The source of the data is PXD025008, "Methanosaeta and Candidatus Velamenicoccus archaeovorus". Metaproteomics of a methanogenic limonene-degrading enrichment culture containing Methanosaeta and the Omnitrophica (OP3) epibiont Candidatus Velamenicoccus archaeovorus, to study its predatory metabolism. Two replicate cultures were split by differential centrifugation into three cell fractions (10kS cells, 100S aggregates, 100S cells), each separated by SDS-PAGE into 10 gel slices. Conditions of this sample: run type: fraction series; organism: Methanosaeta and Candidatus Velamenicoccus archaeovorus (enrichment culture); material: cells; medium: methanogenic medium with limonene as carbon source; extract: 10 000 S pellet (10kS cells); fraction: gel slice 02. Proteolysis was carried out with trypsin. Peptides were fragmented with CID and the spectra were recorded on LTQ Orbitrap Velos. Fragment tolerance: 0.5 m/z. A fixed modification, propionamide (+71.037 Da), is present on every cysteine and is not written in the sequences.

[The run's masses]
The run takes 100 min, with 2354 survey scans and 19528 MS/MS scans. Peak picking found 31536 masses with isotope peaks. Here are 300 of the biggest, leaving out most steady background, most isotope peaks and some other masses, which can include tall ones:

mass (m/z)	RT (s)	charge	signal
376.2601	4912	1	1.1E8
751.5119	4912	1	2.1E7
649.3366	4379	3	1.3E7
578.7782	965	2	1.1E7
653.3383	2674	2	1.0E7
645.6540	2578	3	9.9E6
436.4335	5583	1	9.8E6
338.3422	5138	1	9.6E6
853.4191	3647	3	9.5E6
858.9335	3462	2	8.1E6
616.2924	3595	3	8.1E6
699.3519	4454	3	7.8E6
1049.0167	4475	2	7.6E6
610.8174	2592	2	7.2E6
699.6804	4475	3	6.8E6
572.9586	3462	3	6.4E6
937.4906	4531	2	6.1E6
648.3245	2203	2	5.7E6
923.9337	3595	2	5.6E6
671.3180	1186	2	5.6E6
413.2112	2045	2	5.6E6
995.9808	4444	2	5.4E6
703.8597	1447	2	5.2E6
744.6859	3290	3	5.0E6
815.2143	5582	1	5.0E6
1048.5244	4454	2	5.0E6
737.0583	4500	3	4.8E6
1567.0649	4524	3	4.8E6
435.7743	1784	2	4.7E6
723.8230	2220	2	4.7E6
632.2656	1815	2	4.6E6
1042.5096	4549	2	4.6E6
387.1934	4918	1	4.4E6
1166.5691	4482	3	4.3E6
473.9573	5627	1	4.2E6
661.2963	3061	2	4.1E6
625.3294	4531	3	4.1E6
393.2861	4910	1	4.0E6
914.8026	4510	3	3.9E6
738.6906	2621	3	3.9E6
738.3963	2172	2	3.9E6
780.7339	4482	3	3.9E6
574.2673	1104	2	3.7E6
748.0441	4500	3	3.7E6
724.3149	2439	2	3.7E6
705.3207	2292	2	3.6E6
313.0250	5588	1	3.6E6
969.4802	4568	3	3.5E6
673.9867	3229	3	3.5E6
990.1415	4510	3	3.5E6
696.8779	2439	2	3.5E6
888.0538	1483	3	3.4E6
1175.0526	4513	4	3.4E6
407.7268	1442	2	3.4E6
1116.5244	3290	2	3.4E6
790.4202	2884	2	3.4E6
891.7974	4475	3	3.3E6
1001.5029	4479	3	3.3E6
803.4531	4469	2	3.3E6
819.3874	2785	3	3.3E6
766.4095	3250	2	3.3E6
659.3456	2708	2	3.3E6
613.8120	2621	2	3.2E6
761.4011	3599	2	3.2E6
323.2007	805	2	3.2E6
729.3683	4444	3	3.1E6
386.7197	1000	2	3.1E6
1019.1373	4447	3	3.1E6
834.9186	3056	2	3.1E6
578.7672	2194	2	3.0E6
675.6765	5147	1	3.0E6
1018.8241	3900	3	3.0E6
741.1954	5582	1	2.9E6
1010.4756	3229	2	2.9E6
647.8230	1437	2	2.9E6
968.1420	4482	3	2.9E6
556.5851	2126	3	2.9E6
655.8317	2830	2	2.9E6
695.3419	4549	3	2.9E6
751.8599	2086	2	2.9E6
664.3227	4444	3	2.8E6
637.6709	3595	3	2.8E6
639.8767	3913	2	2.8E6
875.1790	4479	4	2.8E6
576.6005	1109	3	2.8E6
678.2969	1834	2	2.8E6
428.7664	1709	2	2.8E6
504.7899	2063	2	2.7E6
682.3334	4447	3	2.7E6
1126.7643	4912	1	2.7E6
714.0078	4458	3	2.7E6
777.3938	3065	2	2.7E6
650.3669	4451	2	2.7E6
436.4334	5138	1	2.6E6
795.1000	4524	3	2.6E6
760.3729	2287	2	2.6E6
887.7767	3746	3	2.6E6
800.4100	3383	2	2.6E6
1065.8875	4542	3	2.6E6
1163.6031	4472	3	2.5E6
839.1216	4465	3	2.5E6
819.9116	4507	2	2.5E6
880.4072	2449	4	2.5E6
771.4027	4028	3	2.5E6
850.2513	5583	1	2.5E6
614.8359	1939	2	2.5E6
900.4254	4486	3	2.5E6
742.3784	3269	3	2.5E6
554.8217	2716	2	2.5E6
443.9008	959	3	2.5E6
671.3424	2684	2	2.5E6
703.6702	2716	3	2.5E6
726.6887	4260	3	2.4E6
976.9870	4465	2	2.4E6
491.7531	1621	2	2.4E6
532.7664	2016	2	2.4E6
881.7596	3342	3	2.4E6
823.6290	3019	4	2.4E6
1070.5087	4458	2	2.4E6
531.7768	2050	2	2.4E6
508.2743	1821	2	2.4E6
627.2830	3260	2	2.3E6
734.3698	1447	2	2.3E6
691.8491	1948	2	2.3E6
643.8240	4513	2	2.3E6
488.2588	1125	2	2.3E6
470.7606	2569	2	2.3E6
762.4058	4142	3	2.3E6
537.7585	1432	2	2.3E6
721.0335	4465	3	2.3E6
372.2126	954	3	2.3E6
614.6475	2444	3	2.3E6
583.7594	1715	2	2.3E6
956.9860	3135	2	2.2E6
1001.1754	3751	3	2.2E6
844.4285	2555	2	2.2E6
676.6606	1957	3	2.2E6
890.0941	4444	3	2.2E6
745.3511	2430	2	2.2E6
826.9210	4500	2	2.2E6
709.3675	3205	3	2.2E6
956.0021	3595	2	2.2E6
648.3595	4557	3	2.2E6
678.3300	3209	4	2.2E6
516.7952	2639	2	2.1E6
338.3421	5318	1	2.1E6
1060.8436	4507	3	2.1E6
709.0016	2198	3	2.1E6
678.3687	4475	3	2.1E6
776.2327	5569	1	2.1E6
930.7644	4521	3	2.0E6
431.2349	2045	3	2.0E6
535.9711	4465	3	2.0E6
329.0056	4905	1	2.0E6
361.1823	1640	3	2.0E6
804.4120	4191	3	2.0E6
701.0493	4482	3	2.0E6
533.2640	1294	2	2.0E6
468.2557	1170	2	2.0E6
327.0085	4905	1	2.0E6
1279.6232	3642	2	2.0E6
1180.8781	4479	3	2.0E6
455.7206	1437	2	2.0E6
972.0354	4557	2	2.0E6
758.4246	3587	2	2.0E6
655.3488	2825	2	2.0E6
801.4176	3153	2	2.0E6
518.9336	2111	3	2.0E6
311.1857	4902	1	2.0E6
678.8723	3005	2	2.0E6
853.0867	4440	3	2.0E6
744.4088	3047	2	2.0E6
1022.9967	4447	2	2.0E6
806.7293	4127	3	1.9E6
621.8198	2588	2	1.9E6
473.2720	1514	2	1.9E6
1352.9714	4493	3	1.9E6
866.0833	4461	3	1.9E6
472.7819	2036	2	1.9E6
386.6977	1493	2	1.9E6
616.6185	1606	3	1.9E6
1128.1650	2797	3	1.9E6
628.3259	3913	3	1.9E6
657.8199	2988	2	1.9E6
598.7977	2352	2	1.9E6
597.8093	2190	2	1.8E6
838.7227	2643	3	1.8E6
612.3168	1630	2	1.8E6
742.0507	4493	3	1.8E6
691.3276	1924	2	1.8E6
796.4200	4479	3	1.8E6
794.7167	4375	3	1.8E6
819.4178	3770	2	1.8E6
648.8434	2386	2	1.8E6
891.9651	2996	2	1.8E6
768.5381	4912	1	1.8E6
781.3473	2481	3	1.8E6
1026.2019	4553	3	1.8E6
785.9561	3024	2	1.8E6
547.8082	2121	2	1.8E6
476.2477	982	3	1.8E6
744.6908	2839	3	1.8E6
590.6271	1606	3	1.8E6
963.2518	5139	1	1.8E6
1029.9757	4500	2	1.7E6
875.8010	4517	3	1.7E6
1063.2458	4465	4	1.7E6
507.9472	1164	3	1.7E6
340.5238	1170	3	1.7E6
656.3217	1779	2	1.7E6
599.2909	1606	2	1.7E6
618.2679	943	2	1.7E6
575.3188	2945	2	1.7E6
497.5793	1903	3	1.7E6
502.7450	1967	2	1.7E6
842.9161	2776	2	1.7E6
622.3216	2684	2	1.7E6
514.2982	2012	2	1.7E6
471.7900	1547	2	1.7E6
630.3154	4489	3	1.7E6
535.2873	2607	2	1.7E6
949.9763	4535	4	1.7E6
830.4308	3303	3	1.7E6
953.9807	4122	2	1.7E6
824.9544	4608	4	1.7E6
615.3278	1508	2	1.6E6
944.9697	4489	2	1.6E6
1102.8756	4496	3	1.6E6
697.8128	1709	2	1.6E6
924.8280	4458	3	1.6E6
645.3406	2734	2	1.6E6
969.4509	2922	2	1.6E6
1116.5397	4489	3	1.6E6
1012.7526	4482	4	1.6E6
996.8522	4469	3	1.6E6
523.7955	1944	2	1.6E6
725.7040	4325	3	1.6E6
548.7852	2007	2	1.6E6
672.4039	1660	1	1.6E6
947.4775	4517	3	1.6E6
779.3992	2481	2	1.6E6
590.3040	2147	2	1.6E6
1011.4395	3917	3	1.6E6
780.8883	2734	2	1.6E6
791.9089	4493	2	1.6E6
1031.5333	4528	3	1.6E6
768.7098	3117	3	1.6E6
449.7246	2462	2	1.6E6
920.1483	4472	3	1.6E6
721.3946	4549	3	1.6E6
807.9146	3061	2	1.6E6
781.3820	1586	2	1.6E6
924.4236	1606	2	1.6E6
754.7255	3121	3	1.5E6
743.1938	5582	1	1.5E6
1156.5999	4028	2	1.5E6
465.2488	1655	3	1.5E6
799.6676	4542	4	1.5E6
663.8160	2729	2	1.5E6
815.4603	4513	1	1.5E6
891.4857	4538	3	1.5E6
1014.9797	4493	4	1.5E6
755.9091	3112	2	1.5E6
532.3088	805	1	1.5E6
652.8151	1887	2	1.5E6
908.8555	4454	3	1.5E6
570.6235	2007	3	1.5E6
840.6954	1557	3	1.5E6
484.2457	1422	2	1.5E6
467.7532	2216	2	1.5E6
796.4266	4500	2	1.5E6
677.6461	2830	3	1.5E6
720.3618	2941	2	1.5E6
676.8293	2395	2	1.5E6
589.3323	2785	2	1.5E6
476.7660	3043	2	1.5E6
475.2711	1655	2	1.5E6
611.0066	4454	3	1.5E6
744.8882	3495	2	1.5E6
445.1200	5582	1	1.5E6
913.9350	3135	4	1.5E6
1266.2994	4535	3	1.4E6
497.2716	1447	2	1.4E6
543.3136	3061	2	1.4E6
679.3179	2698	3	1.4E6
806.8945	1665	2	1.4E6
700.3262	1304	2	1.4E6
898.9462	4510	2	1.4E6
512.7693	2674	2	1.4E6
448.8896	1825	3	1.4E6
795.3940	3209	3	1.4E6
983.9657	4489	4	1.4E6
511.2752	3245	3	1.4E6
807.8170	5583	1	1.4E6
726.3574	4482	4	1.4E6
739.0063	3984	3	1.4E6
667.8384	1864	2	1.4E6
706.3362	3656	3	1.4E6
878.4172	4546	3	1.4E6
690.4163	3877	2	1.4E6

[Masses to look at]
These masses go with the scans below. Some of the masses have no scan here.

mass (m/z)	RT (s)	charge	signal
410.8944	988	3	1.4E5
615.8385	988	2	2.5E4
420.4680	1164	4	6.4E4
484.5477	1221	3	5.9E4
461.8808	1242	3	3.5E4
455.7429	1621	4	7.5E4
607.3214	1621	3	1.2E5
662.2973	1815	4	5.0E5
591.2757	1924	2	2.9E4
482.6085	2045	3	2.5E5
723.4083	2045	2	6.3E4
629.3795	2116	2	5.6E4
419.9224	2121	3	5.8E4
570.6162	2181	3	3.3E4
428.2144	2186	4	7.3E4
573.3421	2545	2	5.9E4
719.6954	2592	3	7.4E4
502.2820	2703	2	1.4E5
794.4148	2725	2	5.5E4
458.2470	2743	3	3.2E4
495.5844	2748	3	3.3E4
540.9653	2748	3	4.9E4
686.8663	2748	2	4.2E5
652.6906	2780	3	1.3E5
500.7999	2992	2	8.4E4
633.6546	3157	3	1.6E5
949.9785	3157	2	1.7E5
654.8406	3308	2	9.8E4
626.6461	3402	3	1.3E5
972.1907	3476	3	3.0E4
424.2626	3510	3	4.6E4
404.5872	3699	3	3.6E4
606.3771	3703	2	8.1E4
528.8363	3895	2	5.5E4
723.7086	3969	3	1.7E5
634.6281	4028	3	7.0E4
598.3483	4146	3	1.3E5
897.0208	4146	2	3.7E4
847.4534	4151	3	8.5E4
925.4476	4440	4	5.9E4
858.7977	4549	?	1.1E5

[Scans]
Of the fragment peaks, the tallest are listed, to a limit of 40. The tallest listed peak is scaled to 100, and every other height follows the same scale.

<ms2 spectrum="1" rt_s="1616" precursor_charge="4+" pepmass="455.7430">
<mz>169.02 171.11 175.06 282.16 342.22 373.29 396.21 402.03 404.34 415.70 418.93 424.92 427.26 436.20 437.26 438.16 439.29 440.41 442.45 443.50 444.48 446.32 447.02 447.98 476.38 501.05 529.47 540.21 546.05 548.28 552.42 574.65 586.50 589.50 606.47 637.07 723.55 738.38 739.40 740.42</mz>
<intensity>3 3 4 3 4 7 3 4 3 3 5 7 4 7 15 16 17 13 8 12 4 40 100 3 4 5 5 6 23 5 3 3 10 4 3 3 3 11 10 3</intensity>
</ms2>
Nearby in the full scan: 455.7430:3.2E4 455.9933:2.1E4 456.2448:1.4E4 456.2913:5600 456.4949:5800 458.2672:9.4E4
Suggested sequence: KRTDALDSLGNTTAATGK
Reliability: 90%
Labelled peaks: 447.02 (y5), 447.98 (y5 isotope), 501.05 (b4), 548.28 (y6), 586.50 (b11^2)

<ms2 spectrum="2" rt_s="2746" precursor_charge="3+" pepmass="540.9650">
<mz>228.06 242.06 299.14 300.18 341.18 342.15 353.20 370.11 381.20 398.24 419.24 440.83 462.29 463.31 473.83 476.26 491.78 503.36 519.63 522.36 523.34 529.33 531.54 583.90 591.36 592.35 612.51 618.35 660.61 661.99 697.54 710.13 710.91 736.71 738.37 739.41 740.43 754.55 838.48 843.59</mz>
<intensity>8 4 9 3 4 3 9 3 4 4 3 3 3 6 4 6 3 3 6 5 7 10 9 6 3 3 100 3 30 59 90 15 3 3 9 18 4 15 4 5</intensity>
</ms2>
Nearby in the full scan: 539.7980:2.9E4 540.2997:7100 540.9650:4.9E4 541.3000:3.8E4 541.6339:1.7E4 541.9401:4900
Suggested sequence: LNAVGQLASGVAHEVR
Reliability: 99%
Labelled peaks: 228.06 (b2), 299.14 (b3), 381.20 (b4-NH3), 398.24 (b4), 463.31 (y9^2), 583.90 (y11^2), 612.51 (y12^2), 661.99 (y13^2), 697.54 (y14^2), 710.13 (y6), 754.55 (y15^2)

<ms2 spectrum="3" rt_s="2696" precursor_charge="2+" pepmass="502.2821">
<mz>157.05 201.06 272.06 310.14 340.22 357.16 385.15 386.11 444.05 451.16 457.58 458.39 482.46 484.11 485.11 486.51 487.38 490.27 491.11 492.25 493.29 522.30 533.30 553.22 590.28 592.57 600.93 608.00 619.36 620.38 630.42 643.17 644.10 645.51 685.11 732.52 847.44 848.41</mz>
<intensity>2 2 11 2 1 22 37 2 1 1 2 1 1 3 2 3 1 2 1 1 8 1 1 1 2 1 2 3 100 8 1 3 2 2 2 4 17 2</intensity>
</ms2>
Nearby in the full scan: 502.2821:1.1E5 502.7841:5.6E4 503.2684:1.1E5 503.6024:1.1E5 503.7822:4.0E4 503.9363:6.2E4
Suggested sequence: GVDIPAYIR
Reliability: 99%
Labelled peaks: 272.06 (b3), 310.14 (y5^2), 357.16 (a4), 385.15 (b4), 386.11 (b4 isotope), 493.29 (precursor-H2O^2), 619.36 (y5), 620.38 (y5 isotope), 732.52 (y6), 847.44 (y7), 848.41 (y7 isotope)

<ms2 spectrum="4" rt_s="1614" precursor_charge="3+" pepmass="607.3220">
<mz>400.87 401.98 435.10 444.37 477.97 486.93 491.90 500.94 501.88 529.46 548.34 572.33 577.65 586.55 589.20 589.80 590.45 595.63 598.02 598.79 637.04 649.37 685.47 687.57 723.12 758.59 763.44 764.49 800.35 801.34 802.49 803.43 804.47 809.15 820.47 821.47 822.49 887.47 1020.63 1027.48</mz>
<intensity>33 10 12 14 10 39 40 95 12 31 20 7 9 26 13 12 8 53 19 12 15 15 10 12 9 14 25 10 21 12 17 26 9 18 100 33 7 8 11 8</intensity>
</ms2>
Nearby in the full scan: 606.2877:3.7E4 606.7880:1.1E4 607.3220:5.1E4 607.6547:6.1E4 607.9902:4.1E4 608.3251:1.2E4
Suggested sequence: KRTDALDSLGNTTAATGK
Reliability: 99%
Labelled peaks: 400.87 (b7^2), 444.37 (b8^2), 491.90 (b9-H2O^2), 500.94 (b9^2), 529.46 (b10^2), 548.34 (y6), 572.33 (b5), 586.55 (b11^2), 637.04 (b12^2), 649.37 (y7), 685.47 (b6), 687.57 (b13^2), 723.12 (b14^2), 758.59 (b15^2), 763.44 (y8), 764.49 (y8 isotope), 800.35 (b7), 801.34 (b7 isotope), 803.43 (y9-NH3), 804.47 (y9-NH3 isotope), 809.15 (b16^2), 820.47 (y9), 821.47 (y9 isotope), 887.47 (b8), 1020.63 (y11)

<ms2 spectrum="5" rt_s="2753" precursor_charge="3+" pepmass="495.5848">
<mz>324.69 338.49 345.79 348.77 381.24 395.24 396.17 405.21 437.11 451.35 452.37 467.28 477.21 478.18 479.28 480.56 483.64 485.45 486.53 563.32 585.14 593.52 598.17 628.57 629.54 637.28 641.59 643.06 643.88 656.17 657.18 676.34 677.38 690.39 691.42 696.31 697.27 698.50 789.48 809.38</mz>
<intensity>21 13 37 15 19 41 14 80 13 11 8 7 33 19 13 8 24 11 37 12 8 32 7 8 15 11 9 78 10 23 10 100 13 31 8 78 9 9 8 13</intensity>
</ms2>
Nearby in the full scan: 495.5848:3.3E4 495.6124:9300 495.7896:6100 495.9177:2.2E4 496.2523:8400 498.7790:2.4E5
Suggested sequence: no reliable match

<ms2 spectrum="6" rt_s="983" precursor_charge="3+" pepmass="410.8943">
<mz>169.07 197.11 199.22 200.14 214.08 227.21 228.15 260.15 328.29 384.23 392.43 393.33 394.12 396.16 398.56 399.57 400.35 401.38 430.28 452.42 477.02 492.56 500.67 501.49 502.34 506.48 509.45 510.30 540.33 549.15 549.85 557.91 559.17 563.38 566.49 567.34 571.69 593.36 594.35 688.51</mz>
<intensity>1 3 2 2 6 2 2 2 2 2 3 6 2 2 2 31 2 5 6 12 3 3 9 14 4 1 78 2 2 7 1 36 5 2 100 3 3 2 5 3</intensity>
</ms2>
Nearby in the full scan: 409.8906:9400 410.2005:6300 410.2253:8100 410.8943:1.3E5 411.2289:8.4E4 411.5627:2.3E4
Suggested sequence: VNNSKEEGLLK
Reliability: 99%
Labelled peaks: 197.11 (b2-NH3), 214.08 (b2), 401.38 (b7^2), 430.28 (y4), 452.42 (y8^2), 500.67 (y9-H2O^2 or y9-NH3^2), 509.45 (y9^2), 566.49 (y10^2), 688.51 (y6)

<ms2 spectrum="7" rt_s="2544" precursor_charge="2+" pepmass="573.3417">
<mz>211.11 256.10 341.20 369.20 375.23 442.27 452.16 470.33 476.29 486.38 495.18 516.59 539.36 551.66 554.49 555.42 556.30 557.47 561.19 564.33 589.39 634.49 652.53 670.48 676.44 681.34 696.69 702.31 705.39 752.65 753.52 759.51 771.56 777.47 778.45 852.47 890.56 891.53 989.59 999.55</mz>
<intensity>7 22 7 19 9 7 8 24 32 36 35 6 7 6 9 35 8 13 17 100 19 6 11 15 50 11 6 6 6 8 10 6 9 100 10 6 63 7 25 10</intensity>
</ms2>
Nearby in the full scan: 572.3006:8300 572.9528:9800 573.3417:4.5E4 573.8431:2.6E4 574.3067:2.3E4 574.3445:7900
Suggested sequence: GVVLTSLTVEK
Reliability: 99%
Labelled peaks: 256.10 (b3), 341.20 (a4), 369.20 (b4), 375.23 (y3), 442.27 (a5), 470.33 (b5), 476.29 (y4), 486.38 (y9-H2O^2), 495.18 (y9^2), 539.36 (b6-H2O), 557.47 (b6), 564.33 (precursor-H2O^2), 589.39 (y5), 670.48 (b7), 676.44 (y6), 753.52 (b8-H2O), 759.51 (y7-H2O), 771.56 (b8), 777.47 (y7), 778.45 (y7 isotope), 852.47 (b9-H2O), 890.56 (y8), 891.53 (y8 isotope), 989.59 (y9), 999.55 (b10)

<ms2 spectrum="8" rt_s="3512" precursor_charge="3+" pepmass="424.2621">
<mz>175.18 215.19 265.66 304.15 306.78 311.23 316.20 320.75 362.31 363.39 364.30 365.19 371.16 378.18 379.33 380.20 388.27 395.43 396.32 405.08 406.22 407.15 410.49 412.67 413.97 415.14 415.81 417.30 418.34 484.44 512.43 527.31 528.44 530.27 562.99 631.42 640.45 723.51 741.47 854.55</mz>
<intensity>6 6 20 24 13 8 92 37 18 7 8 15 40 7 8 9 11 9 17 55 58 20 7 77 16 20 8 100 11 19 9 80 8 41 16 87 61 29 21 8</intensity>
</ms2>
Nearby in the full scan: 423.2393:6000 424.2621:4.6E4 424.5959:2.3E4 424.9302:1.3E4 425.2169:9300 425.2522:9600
Suggested sequence: KAVDLITLIER
Reliability: 99%
Labelled peaks: 175.18 (y1), 265.66 (y4^2), 304.15 (y2), 316.20 (y5^2), 320.75 (b6^2), 362.31 (b7-H2O^2), 371.16 (b7^2), 396.32 (b4-H2O), 417.30 (y3), 418.34 (y3 isotope), 484.44 (b9^2), 527.31 (b5), 528.44 (b5 isotope), 530.27 (y4), 562.99 (y10-H2O^2), 631.42 (y5), 640.45 (b6), 741.47 (b7), 854.55 (b8)

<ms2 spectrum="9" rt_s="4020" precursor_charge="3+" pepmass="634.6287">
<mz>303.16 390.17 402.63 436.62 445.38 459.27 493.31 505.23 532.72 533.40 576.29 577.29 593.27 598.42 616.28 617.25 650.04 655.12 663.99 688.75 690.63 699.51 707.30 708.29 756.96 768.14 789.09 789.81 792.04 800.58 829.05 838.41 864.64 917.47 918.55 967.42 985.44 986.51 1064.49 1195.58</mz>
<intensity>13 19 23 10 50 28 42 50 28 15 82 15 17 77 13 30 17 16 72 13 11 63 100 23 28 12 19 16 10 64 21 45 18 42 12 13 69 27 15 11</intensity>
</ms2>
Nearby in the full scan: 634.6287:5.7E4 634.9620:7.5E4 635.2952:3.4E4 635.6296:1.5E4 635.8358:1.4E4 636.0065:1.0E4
Suggested sequence: KMDAFNPIFMMADSGAR
Reliability: 99%
Labelled peaks: 303.16 (y3), 390.17 (y4), 402.63 (b7^2), 459.27 (b8^2), 493.31 (y9^2), 505.23 (y5), 532.72 (b9^2), 576.29 (y6), 577.29 (y6 isotope), 593.27 (b5), 598.42 (y11^2 or b10^2), 663.99 (b11^2), 699.51 (b12^2), 707.30 (y7 or b6), 756.96 (b13^2), 800.58 (b14^2), 829.05 (b15^2), 838.41 (y8), 864.64 (b16^2), 917.47 (b8), 918.55 (b8 isotope), 967.42 (y9-H2O), 985.44 (y9), 986.51 (y9 isotope), 1064.49 (b9), 1195.58 (y11 or b10)

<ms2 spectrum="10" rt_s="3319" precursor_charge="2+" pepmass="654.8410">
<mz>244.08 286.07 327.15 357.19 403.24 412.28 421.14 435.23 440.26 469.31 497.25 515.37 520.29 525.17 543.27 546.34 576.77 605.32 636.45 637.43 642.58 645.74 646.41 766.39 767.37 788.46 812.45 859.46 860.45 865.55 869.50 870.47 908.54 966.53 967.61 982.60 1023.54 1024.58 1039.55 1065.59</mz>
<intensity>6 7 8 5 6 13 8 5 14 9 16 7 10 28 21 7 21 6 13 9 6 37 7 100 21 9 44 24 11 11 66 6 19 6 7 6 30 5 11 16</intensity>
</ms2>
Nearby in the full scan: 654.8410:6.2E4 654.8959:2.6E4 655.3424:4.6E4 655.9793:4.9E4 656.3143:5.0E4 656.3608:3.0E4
Suggested sequence: VWGTVPSFYPR
Reliability: 99%
Labelled peaks: 286.07 (b2), 435.23 (y3), 515.37 (a5), 525.17 (b5-H2O), 543.27 (b5), 605.32 (y10^2), 645.74 (precursor-H2O^2), 766.39 (y6), 767.37 (y6 isotope), 865.55 (y7), 966.53 (y8), 1023.54 (y9), 1024.58 (y9 isotope)

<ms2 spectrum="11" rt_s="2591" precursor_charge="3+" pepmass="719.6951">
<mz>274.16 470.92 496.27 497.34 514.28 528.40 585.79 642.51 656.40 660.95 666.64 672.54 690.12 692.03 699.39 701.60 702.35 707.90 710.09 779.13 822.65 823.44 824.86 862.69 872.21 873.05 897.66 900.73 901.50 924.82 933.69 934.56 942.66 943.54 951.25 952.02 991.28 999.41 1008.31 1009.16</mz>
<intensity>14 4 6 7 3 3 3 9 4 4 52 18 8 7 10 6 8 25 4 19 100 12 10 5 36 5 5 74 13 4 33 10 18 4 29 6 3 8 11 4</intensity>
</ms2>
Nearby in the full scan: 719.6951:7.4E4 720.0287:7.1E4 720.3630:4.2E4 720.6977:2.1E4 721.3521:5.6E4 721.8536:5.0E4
Suggested sequence: AANTGVSCVIDDAGRPVADVR
Reliability: 99%
Labelled peaks: 274.16 (y2), 470.92 (y9^2), 496.27 (b6-H2O), 497.34 (b6-NH3), 514.28 (b6), 528.40 (y10^2), 585.79 (y11^2), 642.51 (y12^2), 656.40 (y6), 672.54 (y19^3), 692.03 (y13^2), 779.13 (y14^2), 822.65 (y15^2), 872.21 (y16^2), 900.73 (y17^2), 933.69 (b19-H2O^2), 942.66 (b19^2), 951.25 (y18^2), 1008.31 (y19^2)

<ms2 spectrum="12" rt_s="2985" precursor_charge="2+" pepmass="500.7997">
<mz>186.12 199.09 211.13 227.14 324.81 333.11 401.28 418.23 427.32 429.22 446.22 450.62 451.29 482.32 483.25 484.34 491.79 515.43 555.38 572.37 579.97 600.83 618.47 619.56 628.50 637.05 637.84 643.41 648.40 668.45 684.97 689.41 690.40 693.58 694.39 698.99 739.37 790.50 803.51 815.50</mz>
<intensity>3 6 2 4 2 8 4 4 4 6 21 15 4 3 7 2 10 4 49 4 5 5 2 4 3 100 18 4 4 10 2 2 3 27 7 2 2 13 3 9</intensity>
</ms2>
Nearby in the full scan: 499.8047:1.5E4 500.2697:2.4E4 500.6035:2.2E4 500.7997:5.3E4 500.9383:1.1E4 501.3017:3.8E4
Suggested sequence: ANFIPALVR
Reliability: 70%
Alternatives: PLFAGNILR, probability 5%
Labelled peaks under the best match: 186.12 (b2), 333.11 (b3), 418.23 (a4), 429.22 (b4-NH3), 446.22 (b4), 491.79 (precursor-H2O^2), 555.38 (y5), 668.45 (y6), 815.50 (y7)

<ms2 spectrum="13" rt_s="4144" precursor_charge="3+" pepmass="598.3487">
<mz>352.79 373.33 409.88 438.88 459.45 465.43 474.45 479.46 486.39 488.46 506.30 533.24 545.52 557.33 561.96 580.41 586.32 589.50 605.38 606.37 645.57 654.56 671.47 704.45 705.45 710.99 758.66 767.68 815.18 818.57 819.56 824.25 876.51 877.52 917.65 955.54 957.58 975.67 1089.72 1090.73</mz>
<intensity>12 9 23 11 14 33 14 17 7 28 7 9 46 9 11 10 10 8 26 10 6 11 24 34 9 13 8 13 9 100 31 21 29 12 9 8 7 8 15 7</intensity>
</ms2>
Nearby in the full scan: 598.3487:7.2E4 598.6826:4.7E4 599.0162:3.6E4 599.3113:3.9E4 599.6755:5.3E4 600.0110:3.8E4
Suggested sequence: SHPLAVVN[Deamidated]GVFNAILLK
Reliability: 98%
Labelled peaks: 352.79 (b7^2), 373.33 (y3), 409.88 (y7^2), 438.88 (b9^2), 459.45 (y8^2), 479.46 (b10-H2O^2 or y9-NH3^2), 486.39 (y4), 488.46 (b10^2), 506.30 (b5), 545.52 (y10^2), 557.33 (y5), 561.96 (b11^2), 605.38 (b6), 606.37 (b6 isotope), 645.57 (b13-H2O^2), 654.56 (b13^2), 671.47 (y6), 704.45 (b7), 705.45 (b7 isotope), 710.99 (b14^2), 758.66 (b15-H2O^2), 767.68 (b15^2), 815.18 (b16-H2O^2), 818.57 (y7), 819.56 (y7 isotope), 824.25 (b16^2), 876.51 (b9), 877.52 (b9 isotope), 917.65 (y8), 975.67 (b10), 1089.72 (y10), 1090.73 (y10 isotope)

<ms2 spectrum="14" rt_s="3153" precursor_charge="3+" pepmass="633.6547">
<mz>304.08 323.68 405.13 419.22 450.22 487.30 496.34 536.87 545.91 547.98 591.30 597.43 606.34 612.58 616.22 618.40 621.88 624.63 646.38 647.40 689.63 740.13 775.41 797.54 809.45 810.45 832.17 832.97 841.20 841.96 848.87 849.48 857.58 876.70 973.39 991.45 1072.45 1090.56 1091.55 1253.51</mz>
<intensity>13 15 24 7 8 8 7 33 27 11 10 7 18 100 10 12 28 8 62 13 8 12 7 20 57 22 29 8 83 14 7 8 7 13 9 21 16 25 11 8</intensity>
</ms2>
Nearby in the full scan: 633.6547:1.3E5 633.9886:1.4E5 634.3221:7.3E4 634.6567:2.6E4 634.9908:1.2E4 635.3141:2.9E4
Suggested sequence: ALYEQAVDTVYPVSSTR
Reliability: 99%
Labelled peaks: 323.68 (y6^2), 450.22 (y4), 487.30 (b9-H2O^2), 536.87 (b10-H2O^2), 545.91 (b10^2), 612.58 (y11^2), 618.40 (b11-H2O^2), 646.38 (y6), 647.40 (y6 isotope), 775.41 (b7), 809.45 (y7), 810.45 (y7 isotope), 848.87 (y15-H2O^2), 973.39 (b9-H2O), 991.45 (b9), 1072.45 (b10-H2O), 1090.56 (b10), 1091.55 (b10 isotope), 1253.51 (b11)

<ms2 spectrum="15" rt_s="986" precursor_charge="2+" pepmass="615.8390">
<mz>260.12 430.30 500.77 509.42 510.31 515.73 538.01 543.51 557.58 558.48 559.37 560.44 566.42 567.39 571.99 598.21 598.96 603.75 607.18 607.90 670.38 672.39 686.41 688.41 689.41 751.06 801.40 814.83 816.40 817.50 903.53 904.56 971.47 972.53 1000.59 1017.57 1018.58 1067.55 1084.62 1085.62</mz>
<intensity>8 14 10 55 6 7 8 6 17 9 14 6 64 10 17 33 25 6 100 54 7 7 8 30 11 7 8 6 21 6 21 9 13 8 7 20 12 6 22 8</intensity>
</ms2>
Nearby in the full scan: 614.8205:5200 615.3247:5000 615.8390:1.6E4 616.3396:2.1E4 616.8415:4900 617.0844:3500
Same neutral mass as scan 6, in a different charge state and at about the same time. Recurring here: scan 6's y4, y6, y9^2 and y10^2.
Suggested sequence: VNNSKEEGLLK
Reliability: 99%
Labelled peaks: 260.12 (y2), 430.30 (y4), 509.42 (y9^2), 559.37 (y5), 560.44 (y5 isotope), 566.42 (y10^2), 607.18 (precursor-H2O^2), 670.38 (y6-H2O), 672.39 (b6), 688.41 (y6), 689.41 (y6 isotope), 801.40 (b7), 816.40 (y7), 817.50 (y7 isotope), 903.53 (y8), 904.56 (y8 isotope), 971.47 (b9), 972.53 (b9 isotope), 1000.59 (y9-NH3), 1017.57 (y9), 1018.58 (y9 isotope), 1067.55 (b10-NH3), 1084.62 (b10), 1085.62 (b10 isotope)

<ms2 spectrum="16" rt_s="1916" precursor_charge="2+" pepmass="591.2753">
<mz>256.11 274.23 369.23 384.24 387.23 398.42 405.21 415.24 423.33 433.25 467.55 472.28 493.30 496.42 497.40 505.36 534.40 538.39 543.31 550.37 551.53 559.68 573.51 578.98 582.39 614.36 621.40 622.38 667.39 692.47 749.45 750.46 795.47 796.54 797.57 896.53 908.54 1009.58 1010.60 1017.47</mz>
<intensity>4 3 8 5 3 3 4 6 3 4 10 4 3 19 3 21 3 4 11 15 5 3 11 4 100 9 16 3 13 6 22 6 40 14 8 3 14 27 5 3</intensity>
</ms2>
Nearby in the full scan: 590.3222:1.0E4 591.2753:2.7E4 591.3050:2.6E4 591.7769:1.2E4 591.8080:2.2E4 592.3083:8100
Suggested sequence: no confident match

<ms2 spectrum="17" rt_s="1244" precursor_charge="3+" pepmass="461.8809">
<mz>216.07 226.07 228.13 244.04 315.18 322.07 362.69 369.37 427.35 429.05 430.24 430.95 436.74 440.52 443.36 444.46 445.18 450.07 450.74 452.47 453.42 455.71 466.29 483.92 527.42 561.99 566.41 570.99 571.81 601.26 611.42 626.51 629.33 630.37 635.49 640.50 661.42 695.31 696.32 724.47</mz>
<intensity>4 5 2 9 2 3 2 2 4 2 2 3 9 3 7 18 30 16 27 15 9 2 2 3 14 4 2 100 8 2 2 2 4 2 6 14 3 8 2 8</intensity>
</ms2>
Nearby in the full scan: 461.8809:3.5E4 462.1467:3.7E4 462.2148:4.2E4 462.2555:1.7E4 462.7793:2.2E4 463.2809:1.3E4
Suggested sequence: NESSSHIYGYAR
Reliability: 99%
Labelled peaks: 216.07 (a2), 226.07 (b2-H2O), 244.04 (b2), 440.52 (y7^2), 450.74 (b8-H2O^2), 466.29 (y4), 483.92 (y8^2), 527.42 (y9^2), 570.99 (y10^2), 629.33 (y5), 630.37 (y5 isotope), 635.49 (y11^2)

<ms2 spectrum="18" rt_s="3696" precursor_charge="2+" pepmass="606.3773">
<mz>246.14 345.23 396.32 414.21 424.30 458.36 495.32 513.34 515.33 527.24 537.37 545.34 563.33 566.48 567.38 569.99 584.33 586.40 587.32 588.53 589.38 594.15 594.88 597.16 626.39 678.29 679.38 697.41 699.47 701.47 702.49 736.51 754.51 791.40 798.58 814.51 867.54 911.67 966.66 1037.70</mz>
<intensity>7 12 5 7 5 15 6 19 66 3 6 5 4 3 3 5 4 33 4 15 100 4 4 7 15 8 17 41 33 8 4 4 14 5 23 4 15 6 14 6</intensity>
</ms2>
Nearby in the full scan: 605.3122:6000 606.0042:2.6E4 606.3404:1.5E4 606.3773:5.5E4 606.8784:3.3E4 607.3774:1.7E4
Suggested sequence: ASAALVLAGLVAR
Reliability: 99%
Labelled peaks: 246.14 (y2), 345.23 (y3), 396.32 (b5-H2O), 414.21 (b5), 458.36 (y4), 495.32 (b6-H2O), 513.34 (b6), 515.33 (y5), 586.40 (y6), 587.32 (y6 isotope), 626.39 (b7), 679.38 (b8-H2O), 697.41 (b8), 699.47 (y7), 736.51 (b9-H2O), 754.51 (b9), 798.58 (y8), 867.54 (b10), 911.67 (y9), 966.66 (b11), 1037.70 (b12)

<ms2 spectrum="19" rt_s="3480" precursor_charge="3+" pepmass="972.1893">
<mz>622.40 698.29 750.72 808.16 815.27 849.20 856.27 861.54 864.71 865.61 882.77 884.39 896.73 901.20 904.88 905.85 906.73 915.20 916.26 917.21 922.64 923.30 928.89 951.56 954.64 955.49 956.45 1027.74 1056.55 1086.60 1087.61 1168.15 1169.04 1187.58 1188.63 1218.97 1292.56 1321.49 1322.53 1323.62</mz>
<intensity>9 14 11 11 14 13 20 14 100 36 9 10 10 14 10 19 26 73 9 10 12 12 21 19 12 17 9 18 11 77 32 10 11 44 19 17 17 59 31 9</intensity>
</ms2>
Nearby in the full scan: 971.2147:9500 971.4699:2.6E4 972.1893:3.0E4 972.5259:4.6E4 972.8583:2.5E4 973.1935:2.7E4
Suggested sequence: RIVTEVPGVVSVTYNITPKPPSTM[Oxidation]EAI
Reliability: 90%
Labelled peaks: 698.29 (b6), 808.16 (b15^2), 861.54 (y8), 864.71 (b16^2), 915.20 (b17^2), 951.56 (b9), 954.64 (b18-H2O^2), 1027.74 (b19^2), 1086.60 (y10), 1087.61 (y10 isotope), 1168.15 (b22^2), 1187.58 (y11), 1188.63 (y11 isotope), 1218.97 (b23^2)

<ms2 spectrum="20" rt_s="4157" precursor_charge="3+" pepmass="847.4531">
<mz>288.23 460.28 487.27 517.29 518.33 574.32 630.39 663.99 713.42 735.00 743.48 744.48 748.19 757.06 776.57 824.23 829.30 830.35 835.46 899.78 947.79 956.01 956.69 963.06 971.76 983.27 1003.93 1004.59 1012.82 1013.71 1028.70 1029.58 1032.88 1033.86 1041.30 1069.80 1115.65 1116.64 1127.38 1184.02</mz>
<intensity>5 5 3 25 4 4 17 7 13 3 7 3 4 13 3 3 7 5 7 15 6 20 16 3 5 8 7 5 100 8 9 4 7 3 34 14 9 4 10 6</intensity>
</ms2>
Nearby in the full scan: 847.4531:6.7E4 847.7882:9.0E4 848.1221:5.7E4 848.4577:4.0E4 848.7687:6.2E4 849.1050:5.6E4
Suggested sequence: NLVRPFADGEVGAVSGDLILGGDLR
Reliability: 99%
Labelled peaks: 288.23 (y2), 460.28 (y4), 517.29 (y5), 518.33 (y5 isotope), 630.39 (y6), 663.99 (b13^2), 713.42 (b14^2), 743.48 (y7), 744.48 (y7 isotope), 757.06 (b15^2), 776.57 (b16-H2O^2), 899.78 (b18^2), 956.01 (b19^2), 1012.82 (b20^2), 1028.70 (y10), 1041.30 (b21^2), 1069.80 (b22^2), 1115.65 (y11), 1116.64 (y11 isotope), 1127.38 (b23^2)

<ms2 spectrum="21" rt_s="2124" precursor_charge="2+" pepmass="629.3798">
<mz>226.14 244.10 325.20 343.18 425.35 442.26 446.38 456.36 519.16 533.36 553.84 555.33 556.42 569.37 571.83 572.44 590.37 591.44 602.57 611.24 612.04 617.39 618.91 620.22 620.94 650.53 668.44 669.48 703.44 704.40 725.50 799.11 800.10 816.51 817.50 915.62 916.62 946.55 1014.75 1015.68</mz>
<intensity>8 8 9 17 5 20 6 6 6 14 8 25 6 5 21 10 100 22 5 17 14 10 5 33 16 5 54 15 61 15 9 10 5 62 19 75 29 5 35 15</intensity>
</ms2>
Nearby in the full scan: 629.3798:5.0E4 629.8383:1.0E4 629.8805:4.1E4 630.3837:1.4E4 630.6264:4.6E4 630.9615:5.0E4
Suggested sequence: DKVVLLGSTVAR
Reliability: 99%
Labelled peaks: 226.14 (b2-H2O), 244.10 (b2), 325.20 (b3-H2O), 343.18 (b3), 425.35 (b4-NH3), 442.26 (b4), 446.38 (y4), 533.36 (y5), 555.33 (b5), 556.42 (b5 isotope), 571.83 (y11^2), 590.37 (y6), 591.44 (y6 isotope), 620.22 (precursor-H2O^2), 650.53 (b6-H2O), 668.44 (b6), 669.48 (b6 isotope), 703.44 (y7), 704.40 (y7 isotope), 725.50 (b7), 816.51 (y8), 817.50 (y8 isotope), 915.62 (y9), 916.62 (y9 isotope), 1014.75 (y10), 1015.68 (y10 isotope)

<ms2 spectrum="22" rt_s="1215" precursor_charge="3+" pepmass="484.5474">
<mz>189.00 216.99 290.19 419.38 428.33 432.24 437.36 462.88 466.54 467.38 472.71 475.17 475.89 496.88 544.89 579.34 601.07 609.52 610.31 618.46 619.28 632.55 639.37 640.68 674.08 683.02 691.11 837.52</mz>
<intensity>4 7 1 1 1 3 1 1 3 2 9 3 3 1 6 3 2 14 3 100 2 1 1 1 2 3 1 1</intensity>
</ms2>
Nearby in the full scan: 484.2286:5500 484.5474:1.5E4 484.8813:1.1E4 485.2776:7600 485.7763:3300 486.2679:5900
Suggested sequence: SEFNHGGGSFQER
Reliability: 99%
Labelled peaks: 189.00 (a2), 216.99 (b2), 432.24 (y3), 544.89 (y10^2), 579.34 (y4), 609.52 (y11-H2O^2), 618.46 (y11^2), 683.02 (y12^2)

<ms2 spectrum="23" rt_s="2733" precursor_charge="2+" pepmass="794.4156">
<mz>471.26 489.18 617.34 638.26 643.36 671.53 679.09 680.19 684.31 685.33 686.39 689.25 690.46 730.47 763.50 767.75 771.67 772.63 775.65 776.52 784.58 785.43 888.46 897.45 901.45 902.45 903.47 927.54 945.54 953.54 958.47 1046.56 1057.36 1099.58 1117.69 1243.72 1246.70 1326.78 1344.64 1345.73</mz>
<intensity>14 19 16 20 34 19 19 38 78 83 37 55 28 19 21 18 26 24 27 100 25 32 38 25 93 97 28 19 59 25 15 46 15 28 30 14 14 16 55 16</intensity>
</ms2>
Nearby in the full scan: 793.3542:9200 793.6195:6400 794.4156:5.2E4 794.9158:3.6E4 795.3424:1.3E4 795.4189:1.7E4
Suggested sequence: DILEATGGTLQSGTPK
Reliability: 99%
Labelled peaks: 471.26 (b4), 489.18 (y5), 617.34 (y6), 643.36 (b6), 671.53 (y14-H2O^2), 680.19 (y14^2), 730.47 (y7), 785.43 (precursor-H2O^2), 888.46 (y9), 927.54 (y10-H2O), 945.54 (y10), 953.54 (b10-H2O), 1046.56 (y11), 1099.58 (b11), 1117.69 (y12), 1243.72 (b13), 1246.70 (y13), 1344.64 (b14), 1345.73 (b14 isotope)

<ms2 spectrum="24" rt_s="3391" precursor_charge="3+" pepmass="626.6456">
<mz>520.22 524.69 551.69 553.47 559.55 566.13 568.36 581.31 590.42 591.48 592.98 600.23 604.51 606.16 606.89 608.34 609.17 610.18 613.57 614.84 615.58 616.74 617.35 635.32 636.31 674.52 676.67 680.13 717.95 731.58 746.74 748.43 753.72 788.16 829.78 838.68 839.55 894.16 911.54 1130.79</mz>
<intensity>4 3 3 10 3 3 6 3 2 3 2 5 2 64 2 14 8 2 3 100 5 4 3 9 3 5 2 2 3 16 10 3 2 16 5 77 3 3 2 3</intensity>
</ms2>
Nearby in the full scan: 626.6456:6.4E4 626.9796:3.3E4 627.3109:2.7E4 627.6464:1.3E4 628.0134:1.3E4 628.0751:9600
Suggested sequence: TTTLNVLSHYIDESER
Reliability: 99%
Labelled peaks: 520.22 (y4), 553.47 (y14-H2O^3), 568.36 (y9^2), 617.35 (y5-H2O), 635.32 (y5), 636.31 (y5 isotope), 674.52 (y11^2), 680.13 (b12^2), 731.58 (y12^2), 748.43 (y6), 788.16 (y13^2 or b14^2), 838.68 (y14^2), 911.54 (y7), 1130.79 (b10)

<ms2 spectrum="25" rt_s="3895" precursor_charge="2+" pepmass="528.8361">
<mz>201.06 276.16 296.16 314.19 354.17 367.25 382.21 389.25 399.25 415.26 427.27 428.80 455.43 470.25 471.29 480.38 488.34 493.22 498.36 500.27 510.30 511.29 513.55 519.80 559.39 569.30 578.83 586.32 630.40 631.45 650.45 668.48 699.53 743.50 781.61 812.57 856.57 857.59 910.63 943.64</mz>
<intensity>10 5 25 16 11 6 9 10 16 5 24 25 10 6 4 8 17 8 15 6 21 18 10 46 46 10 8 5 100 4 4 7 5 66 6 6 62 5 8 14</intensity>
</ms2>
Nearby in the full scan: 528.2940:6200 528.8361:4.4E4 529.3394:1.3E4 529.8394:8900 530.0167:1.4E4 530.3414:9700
Suggested sequence: LSLLAAVLEK
Reliability: 99%
Labelled peaks: 201.06 (b2), 276.16 (y2), 296.16 (b3-H2O), 314.19 (b3), 389.25 (y3), 399.25 (a4), 427.27 (b4), 428.80 (y8^2), 480.38 (b5-H2O), 488.34 (y4), 498.36 (b5), 519.80 (precursor-H2O^2), 559.39 (y5), 569.30 (b6), 630.40 (y6), 631.45 (y6 isotope), 650.45 (b7-H2O), 668.48 (b7), 743.50 (y7), 781.61 (b8), 856.57 (y8), 857.59 (y8 isotope), 910.63 (b9), 943.64 (y9)

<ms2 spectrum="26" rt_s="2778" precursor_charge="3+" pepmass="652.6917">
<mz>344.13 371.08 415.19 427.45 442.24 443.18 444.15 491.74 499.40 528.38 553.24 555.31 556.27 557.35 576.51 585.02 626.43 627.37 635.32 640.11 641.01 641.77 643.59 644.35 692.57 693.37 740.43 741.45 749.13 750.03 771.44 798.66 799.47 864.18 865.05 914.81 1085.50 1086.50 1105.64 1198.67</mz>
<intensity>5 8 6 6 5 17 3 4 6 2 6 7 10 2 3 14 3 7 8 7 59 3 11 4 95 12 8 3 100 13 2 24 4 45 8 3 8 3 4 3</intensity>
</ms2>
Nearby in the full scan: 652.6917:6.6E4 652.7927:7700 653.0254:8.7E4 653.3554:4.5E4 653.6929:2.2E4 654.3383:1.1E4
Suggested sequence: QTMVISQGEEILQKPVR
Reliability: 99%
Labelled peaks: 344.13 (b3-NH3), 442.24 (b4-H2O), 443.18 (b4-NH3), 444.15 (b4-NH3 isotope), 491.74 (y8^2), 499.40 (y4), 555.31 (b5-H2O), 556.27 (y9^2 or b5-NH3), 585.02 (y10^2), 627.37 (y5), 692.57 (y12^2), 740.43 (y6), 741.45 (y6 isotope), 749.13 (y13^2), 771.44 (b7-NH3), 798.66 (y14^2), 864.18 (y15^2), 914.81 (y16^2), 1085.50 (b10-H2O)

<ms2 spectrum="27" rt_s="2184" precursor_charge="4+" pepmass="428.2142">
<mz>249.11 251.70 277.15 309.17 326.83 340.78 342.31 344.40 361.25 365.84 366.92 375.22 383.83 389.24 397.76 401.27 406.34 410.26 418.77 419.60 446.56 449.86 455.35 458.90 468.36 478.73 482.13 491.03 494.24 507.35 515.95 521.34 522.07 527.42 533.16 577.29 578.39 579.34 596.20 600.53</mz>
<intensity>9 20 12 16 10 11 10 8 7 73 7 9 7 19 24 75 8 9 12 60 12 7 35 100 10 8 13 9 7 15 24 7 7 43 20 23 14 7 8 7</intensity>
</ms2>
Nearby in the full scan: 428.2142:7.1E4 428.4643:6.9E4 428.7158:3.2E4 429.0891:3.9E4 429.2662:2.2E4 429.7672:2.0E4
Suggested sequence: IGHADWNDAIDAAGKR
Reliability: 99%
Labelled peaks: 340.78 (b6^2), 361.25 (b4-H2O), 365.84 (y7^2), 397.76 (b7^2), 401.27 (y8^2), 449.86 (y9-H2O^2), 455.35 (b8^2), 458.90 (y9^2), 491.03 (b9^2), 494.24 (b5), 515.95 (y10^2)

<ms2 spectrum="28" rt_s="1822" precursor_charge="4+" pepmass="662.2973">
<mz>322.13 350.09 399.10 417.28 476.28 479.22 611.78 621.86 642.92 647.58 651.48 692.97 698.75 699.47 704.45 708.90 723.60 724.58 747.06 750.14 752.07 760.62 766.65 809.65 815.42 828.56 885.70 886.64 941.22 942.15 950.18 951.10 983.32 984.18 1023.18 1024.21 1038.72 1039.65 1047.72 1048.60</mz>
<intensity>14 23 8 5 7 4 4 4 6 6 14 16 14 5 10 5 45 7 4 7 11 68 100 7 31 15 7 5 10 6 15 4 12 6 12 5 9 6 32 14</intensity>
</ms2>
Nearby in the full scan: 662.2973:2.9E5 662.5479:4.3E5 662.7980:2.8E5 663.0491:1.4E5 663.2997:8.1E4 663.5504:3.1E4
Suggested sequence: no reliable match

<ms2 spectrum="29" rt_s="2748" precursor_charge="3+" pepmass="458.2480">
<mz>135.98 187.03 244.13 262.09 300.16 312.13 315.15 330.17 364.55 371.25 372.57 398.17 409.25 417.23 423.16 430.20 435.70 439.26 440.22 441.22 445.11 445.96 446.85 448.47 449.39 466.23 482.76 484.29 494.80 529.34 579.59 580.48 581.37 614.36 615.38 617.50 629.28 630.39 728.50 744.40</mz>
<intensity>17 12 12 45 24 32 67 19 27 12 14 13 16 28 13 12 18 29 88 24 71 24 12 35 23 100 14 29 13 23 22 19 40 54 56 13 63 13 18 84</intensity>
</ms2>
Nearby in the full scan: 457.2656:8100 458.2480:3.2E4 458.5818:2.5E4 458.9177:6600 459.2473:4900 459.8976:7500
Suggested sequence: ITAVVPYYGYAR
Reliability: 99%
Labelled peaks: 135.98 (immonium Y), 187.03 (a2), 315.15 (y5^2), 372.57 (b7^2), 409.25 (y3), 445.11 (y7^2), 466.23 (y4), 482.76 (b9^2), 484.29 (b5), 494.80 (y8^2), 581.37 (b6), 629.28 (y5), 744.40 (b7)

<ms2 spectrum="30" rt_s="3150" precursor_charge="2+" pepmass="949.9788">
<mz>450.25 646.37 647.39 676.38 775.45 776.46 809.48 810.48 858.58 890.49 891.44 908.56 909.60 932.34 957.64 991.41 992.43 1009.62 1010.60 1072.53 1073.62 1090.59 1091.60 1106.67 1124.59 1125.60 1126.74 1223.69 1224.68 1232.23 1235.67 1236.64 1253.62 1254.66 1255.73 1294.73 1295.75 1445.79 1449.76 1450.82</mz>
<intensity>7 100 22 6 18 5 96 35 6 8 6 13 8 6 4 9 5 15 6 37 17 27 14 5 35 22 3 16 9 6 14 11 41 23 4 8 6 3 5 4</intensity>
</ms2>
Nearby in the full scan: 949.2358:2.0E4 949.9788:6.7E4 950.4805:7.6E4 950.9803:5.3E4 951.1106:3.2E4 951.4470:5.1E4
The same neutral mass as scan 14, at another charge and at about the same time. Recurring here: scan 14's b7, b9, b10, b11, y4, y6 and y7.
Suggested sequence: ALYEQAVDTVYPVSSTR
Reliability: 99%
Labelled peaks: 450.25 (y4), 646.37 (y6), 647.39 (y6 isotope), 676.38 (b6), 775.45 (b7), 809.48 (y7), 810.48 (y7 isotope), 908.56 (y8), 909.60 (y8 isotope), 991.41 (b9), 992.43 (b9 isotope), 1009.62 (y9), 1010.60 (y9 isotope), 1072.53 (b10-H2O), 1073.62 (b10-H2O isotope), 1090.59 (b10), 1091.60 (b10 isotope), 1106.67 (y10-H2O), 1124.59 (y10), 1125.60 (y10 isotope), 1223.69 (y11), 1224.68 (y11 isotope), 1235.67 (b11-H2O), 1253.62 (b11), 1254.66 (b11 isotope), 1294.73 (y12), 1295.75 (y12 isotope), 1449.76 (b13), 1450.82 (b13 isotope)

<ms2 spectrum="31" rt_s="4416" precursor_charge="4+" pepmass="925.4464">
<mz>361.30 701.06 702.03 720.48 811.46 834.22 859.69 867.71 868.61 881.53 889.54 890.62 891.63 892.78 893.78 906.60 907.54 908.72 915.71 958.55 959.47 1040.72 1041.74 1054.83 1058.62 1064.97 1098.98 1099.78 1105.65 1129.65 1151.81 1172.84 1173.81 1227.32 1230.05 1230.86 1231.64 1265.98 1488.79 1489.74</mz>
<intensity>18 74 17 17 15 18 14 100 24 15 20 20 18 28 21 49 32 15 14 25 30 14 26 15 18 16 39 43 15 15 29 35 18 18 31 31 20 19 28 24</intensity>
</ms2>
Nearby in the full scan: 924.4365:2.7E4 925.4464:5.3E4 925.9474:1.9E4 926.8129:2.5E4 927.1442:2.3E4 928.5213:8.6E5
Suggested sequence: IHPLVCTAFNADFDGDQMAVHVPLSLEAQMEAR via the M+2 peak
Reliability: 90%
Labelled peaks: 834.22 (y7), 906.60 (b8), 907.54 (b8 isotope), 958.55 (b17^2), 1041.74 (y19^2), 1098.98 (y20^2), 1129.65 (y10-H2O), 1172.84 (y21^2), 1227.32 (b22^2), 1230.05 (y22^2), 1265.98 (y23^2)

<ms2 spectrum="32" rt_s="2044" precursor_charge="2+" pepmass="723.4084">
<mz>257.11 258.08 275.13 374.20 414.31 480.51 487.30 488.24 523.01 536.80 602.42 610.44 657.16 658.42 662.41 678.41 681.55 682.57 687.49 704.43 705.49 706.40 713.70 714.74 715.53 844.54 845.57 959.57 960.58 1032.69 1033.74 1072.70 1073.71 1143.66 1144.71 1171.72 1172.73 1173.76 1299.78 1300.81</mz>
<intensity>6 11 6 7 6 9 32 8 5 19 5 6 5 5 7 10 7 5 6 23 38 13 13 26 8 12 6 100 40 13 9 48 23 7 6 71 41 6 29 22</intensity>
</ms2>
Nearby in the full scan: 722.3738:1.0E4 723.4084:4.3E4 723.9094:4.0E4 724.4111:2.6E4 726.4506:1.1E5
Suggested sequence: GLSRPVAYDIVQK
Reliability: 99%
Labelled peaks: 257.11 (y2-H2O), 258.08 (b3), 275.13 (y2), 374.20 (y3), 414.31 (b4), 480.51 (b9^2), 487.30 (y4), 488.24 (y4 isotope), 536.80 (b10^2), 602.42 (y5), 610.44 (b6), 681.55 (b7), 714.74 (precursor-H2O^2), 844.54 (b8), 845.57 (b8 isotope), 959.57 (b9), 960.58 (b9 isotope), 1032.69 (y9), 1033.74 (y9 isotope), 1072.70 (b10), 1073.71 (b10 isotope), 1143.66 (a11), 1171.72 (b11), 1172.73 (b11 isotope), 1299.78 (b12), 1300.81 (b12 isotope)

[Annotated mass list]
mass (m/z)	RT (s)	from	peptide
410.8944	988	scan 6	VNNSKEEGLLK
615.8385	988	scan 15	VNNSKEEGLLK
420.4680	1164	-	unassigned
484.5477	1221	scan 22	SEFNHGGGSFQER
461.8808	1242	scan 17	NESSSHIYGYAR
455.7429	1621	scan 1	KRTDALDSLGNTTAATGK
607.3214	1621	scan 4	KRTDALDSLGNTTAATGK
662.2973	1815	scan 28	unassigned
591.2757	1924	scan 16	unassigned
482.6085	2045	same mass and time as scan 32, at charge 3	GLSRPVAYDIVQK
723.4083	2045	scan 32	GLSRPVAYDIVQK
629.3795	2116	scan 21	DKVVLLGSTVAR
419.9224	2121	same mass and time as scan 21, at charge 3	DKVVLLGSTVAR
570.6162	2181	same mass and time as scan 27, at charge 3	IGHADWNDAIDAAGKR
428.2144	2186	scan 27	IGHADWNDAIDAAGKR
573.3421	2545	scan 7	GVVLTSLTVEK
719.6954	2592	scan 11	AANTGVSCVIDDAGRPVADVR
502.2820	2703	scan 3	GVDIPAYIR
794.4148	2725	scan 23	DILEATGGTLQSGTPK
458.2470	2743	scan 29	ITAVVPYYGYAR
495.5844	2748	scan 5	unassigned
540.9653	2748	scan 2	LNAVGQLASGVAHEVR
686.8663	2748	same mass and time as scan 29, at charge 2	ITAVVPYYGYAR
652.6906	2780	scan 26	QTMVISQGEEILQKPVR
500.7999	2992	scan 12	ANFIPALVR (uncertain)
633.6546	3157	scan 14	ALYEQAVDTVYPVSSTR
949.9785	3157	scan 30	ALYEQAVDTVYPVSSTR
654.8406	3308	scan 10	VWGTVPSFYPR
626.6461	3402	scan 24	TTTLNVLSHYIDESER
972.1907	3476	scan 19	RIVTEVPGVVSVTYNITPKPPSTM[Oxidation]EAI
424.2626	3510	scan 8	KAVDLITLIER
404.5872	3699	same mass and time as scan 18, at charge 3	ASAALVLAGLVAR
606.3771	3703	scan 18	ASAALVLAGLVAR
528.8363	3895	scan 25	LSLLAAVLEK
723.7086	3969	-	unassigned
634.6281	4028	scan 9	KMDAFNPIFMMADSGAR
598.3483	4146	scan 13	SHPLAVVN[Deamidated]GVFNAILLK
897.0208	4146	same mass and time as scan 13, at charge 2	SHPLAVVN[Deamidated]GVFNAILLK
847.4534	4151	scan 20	NLVRPFADGEVGAVSGDLILGGDLR
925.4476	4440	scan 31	IHPLVCTAFNADFDGDQMAVHVPLSLEAQMEAR via the M+2 peak
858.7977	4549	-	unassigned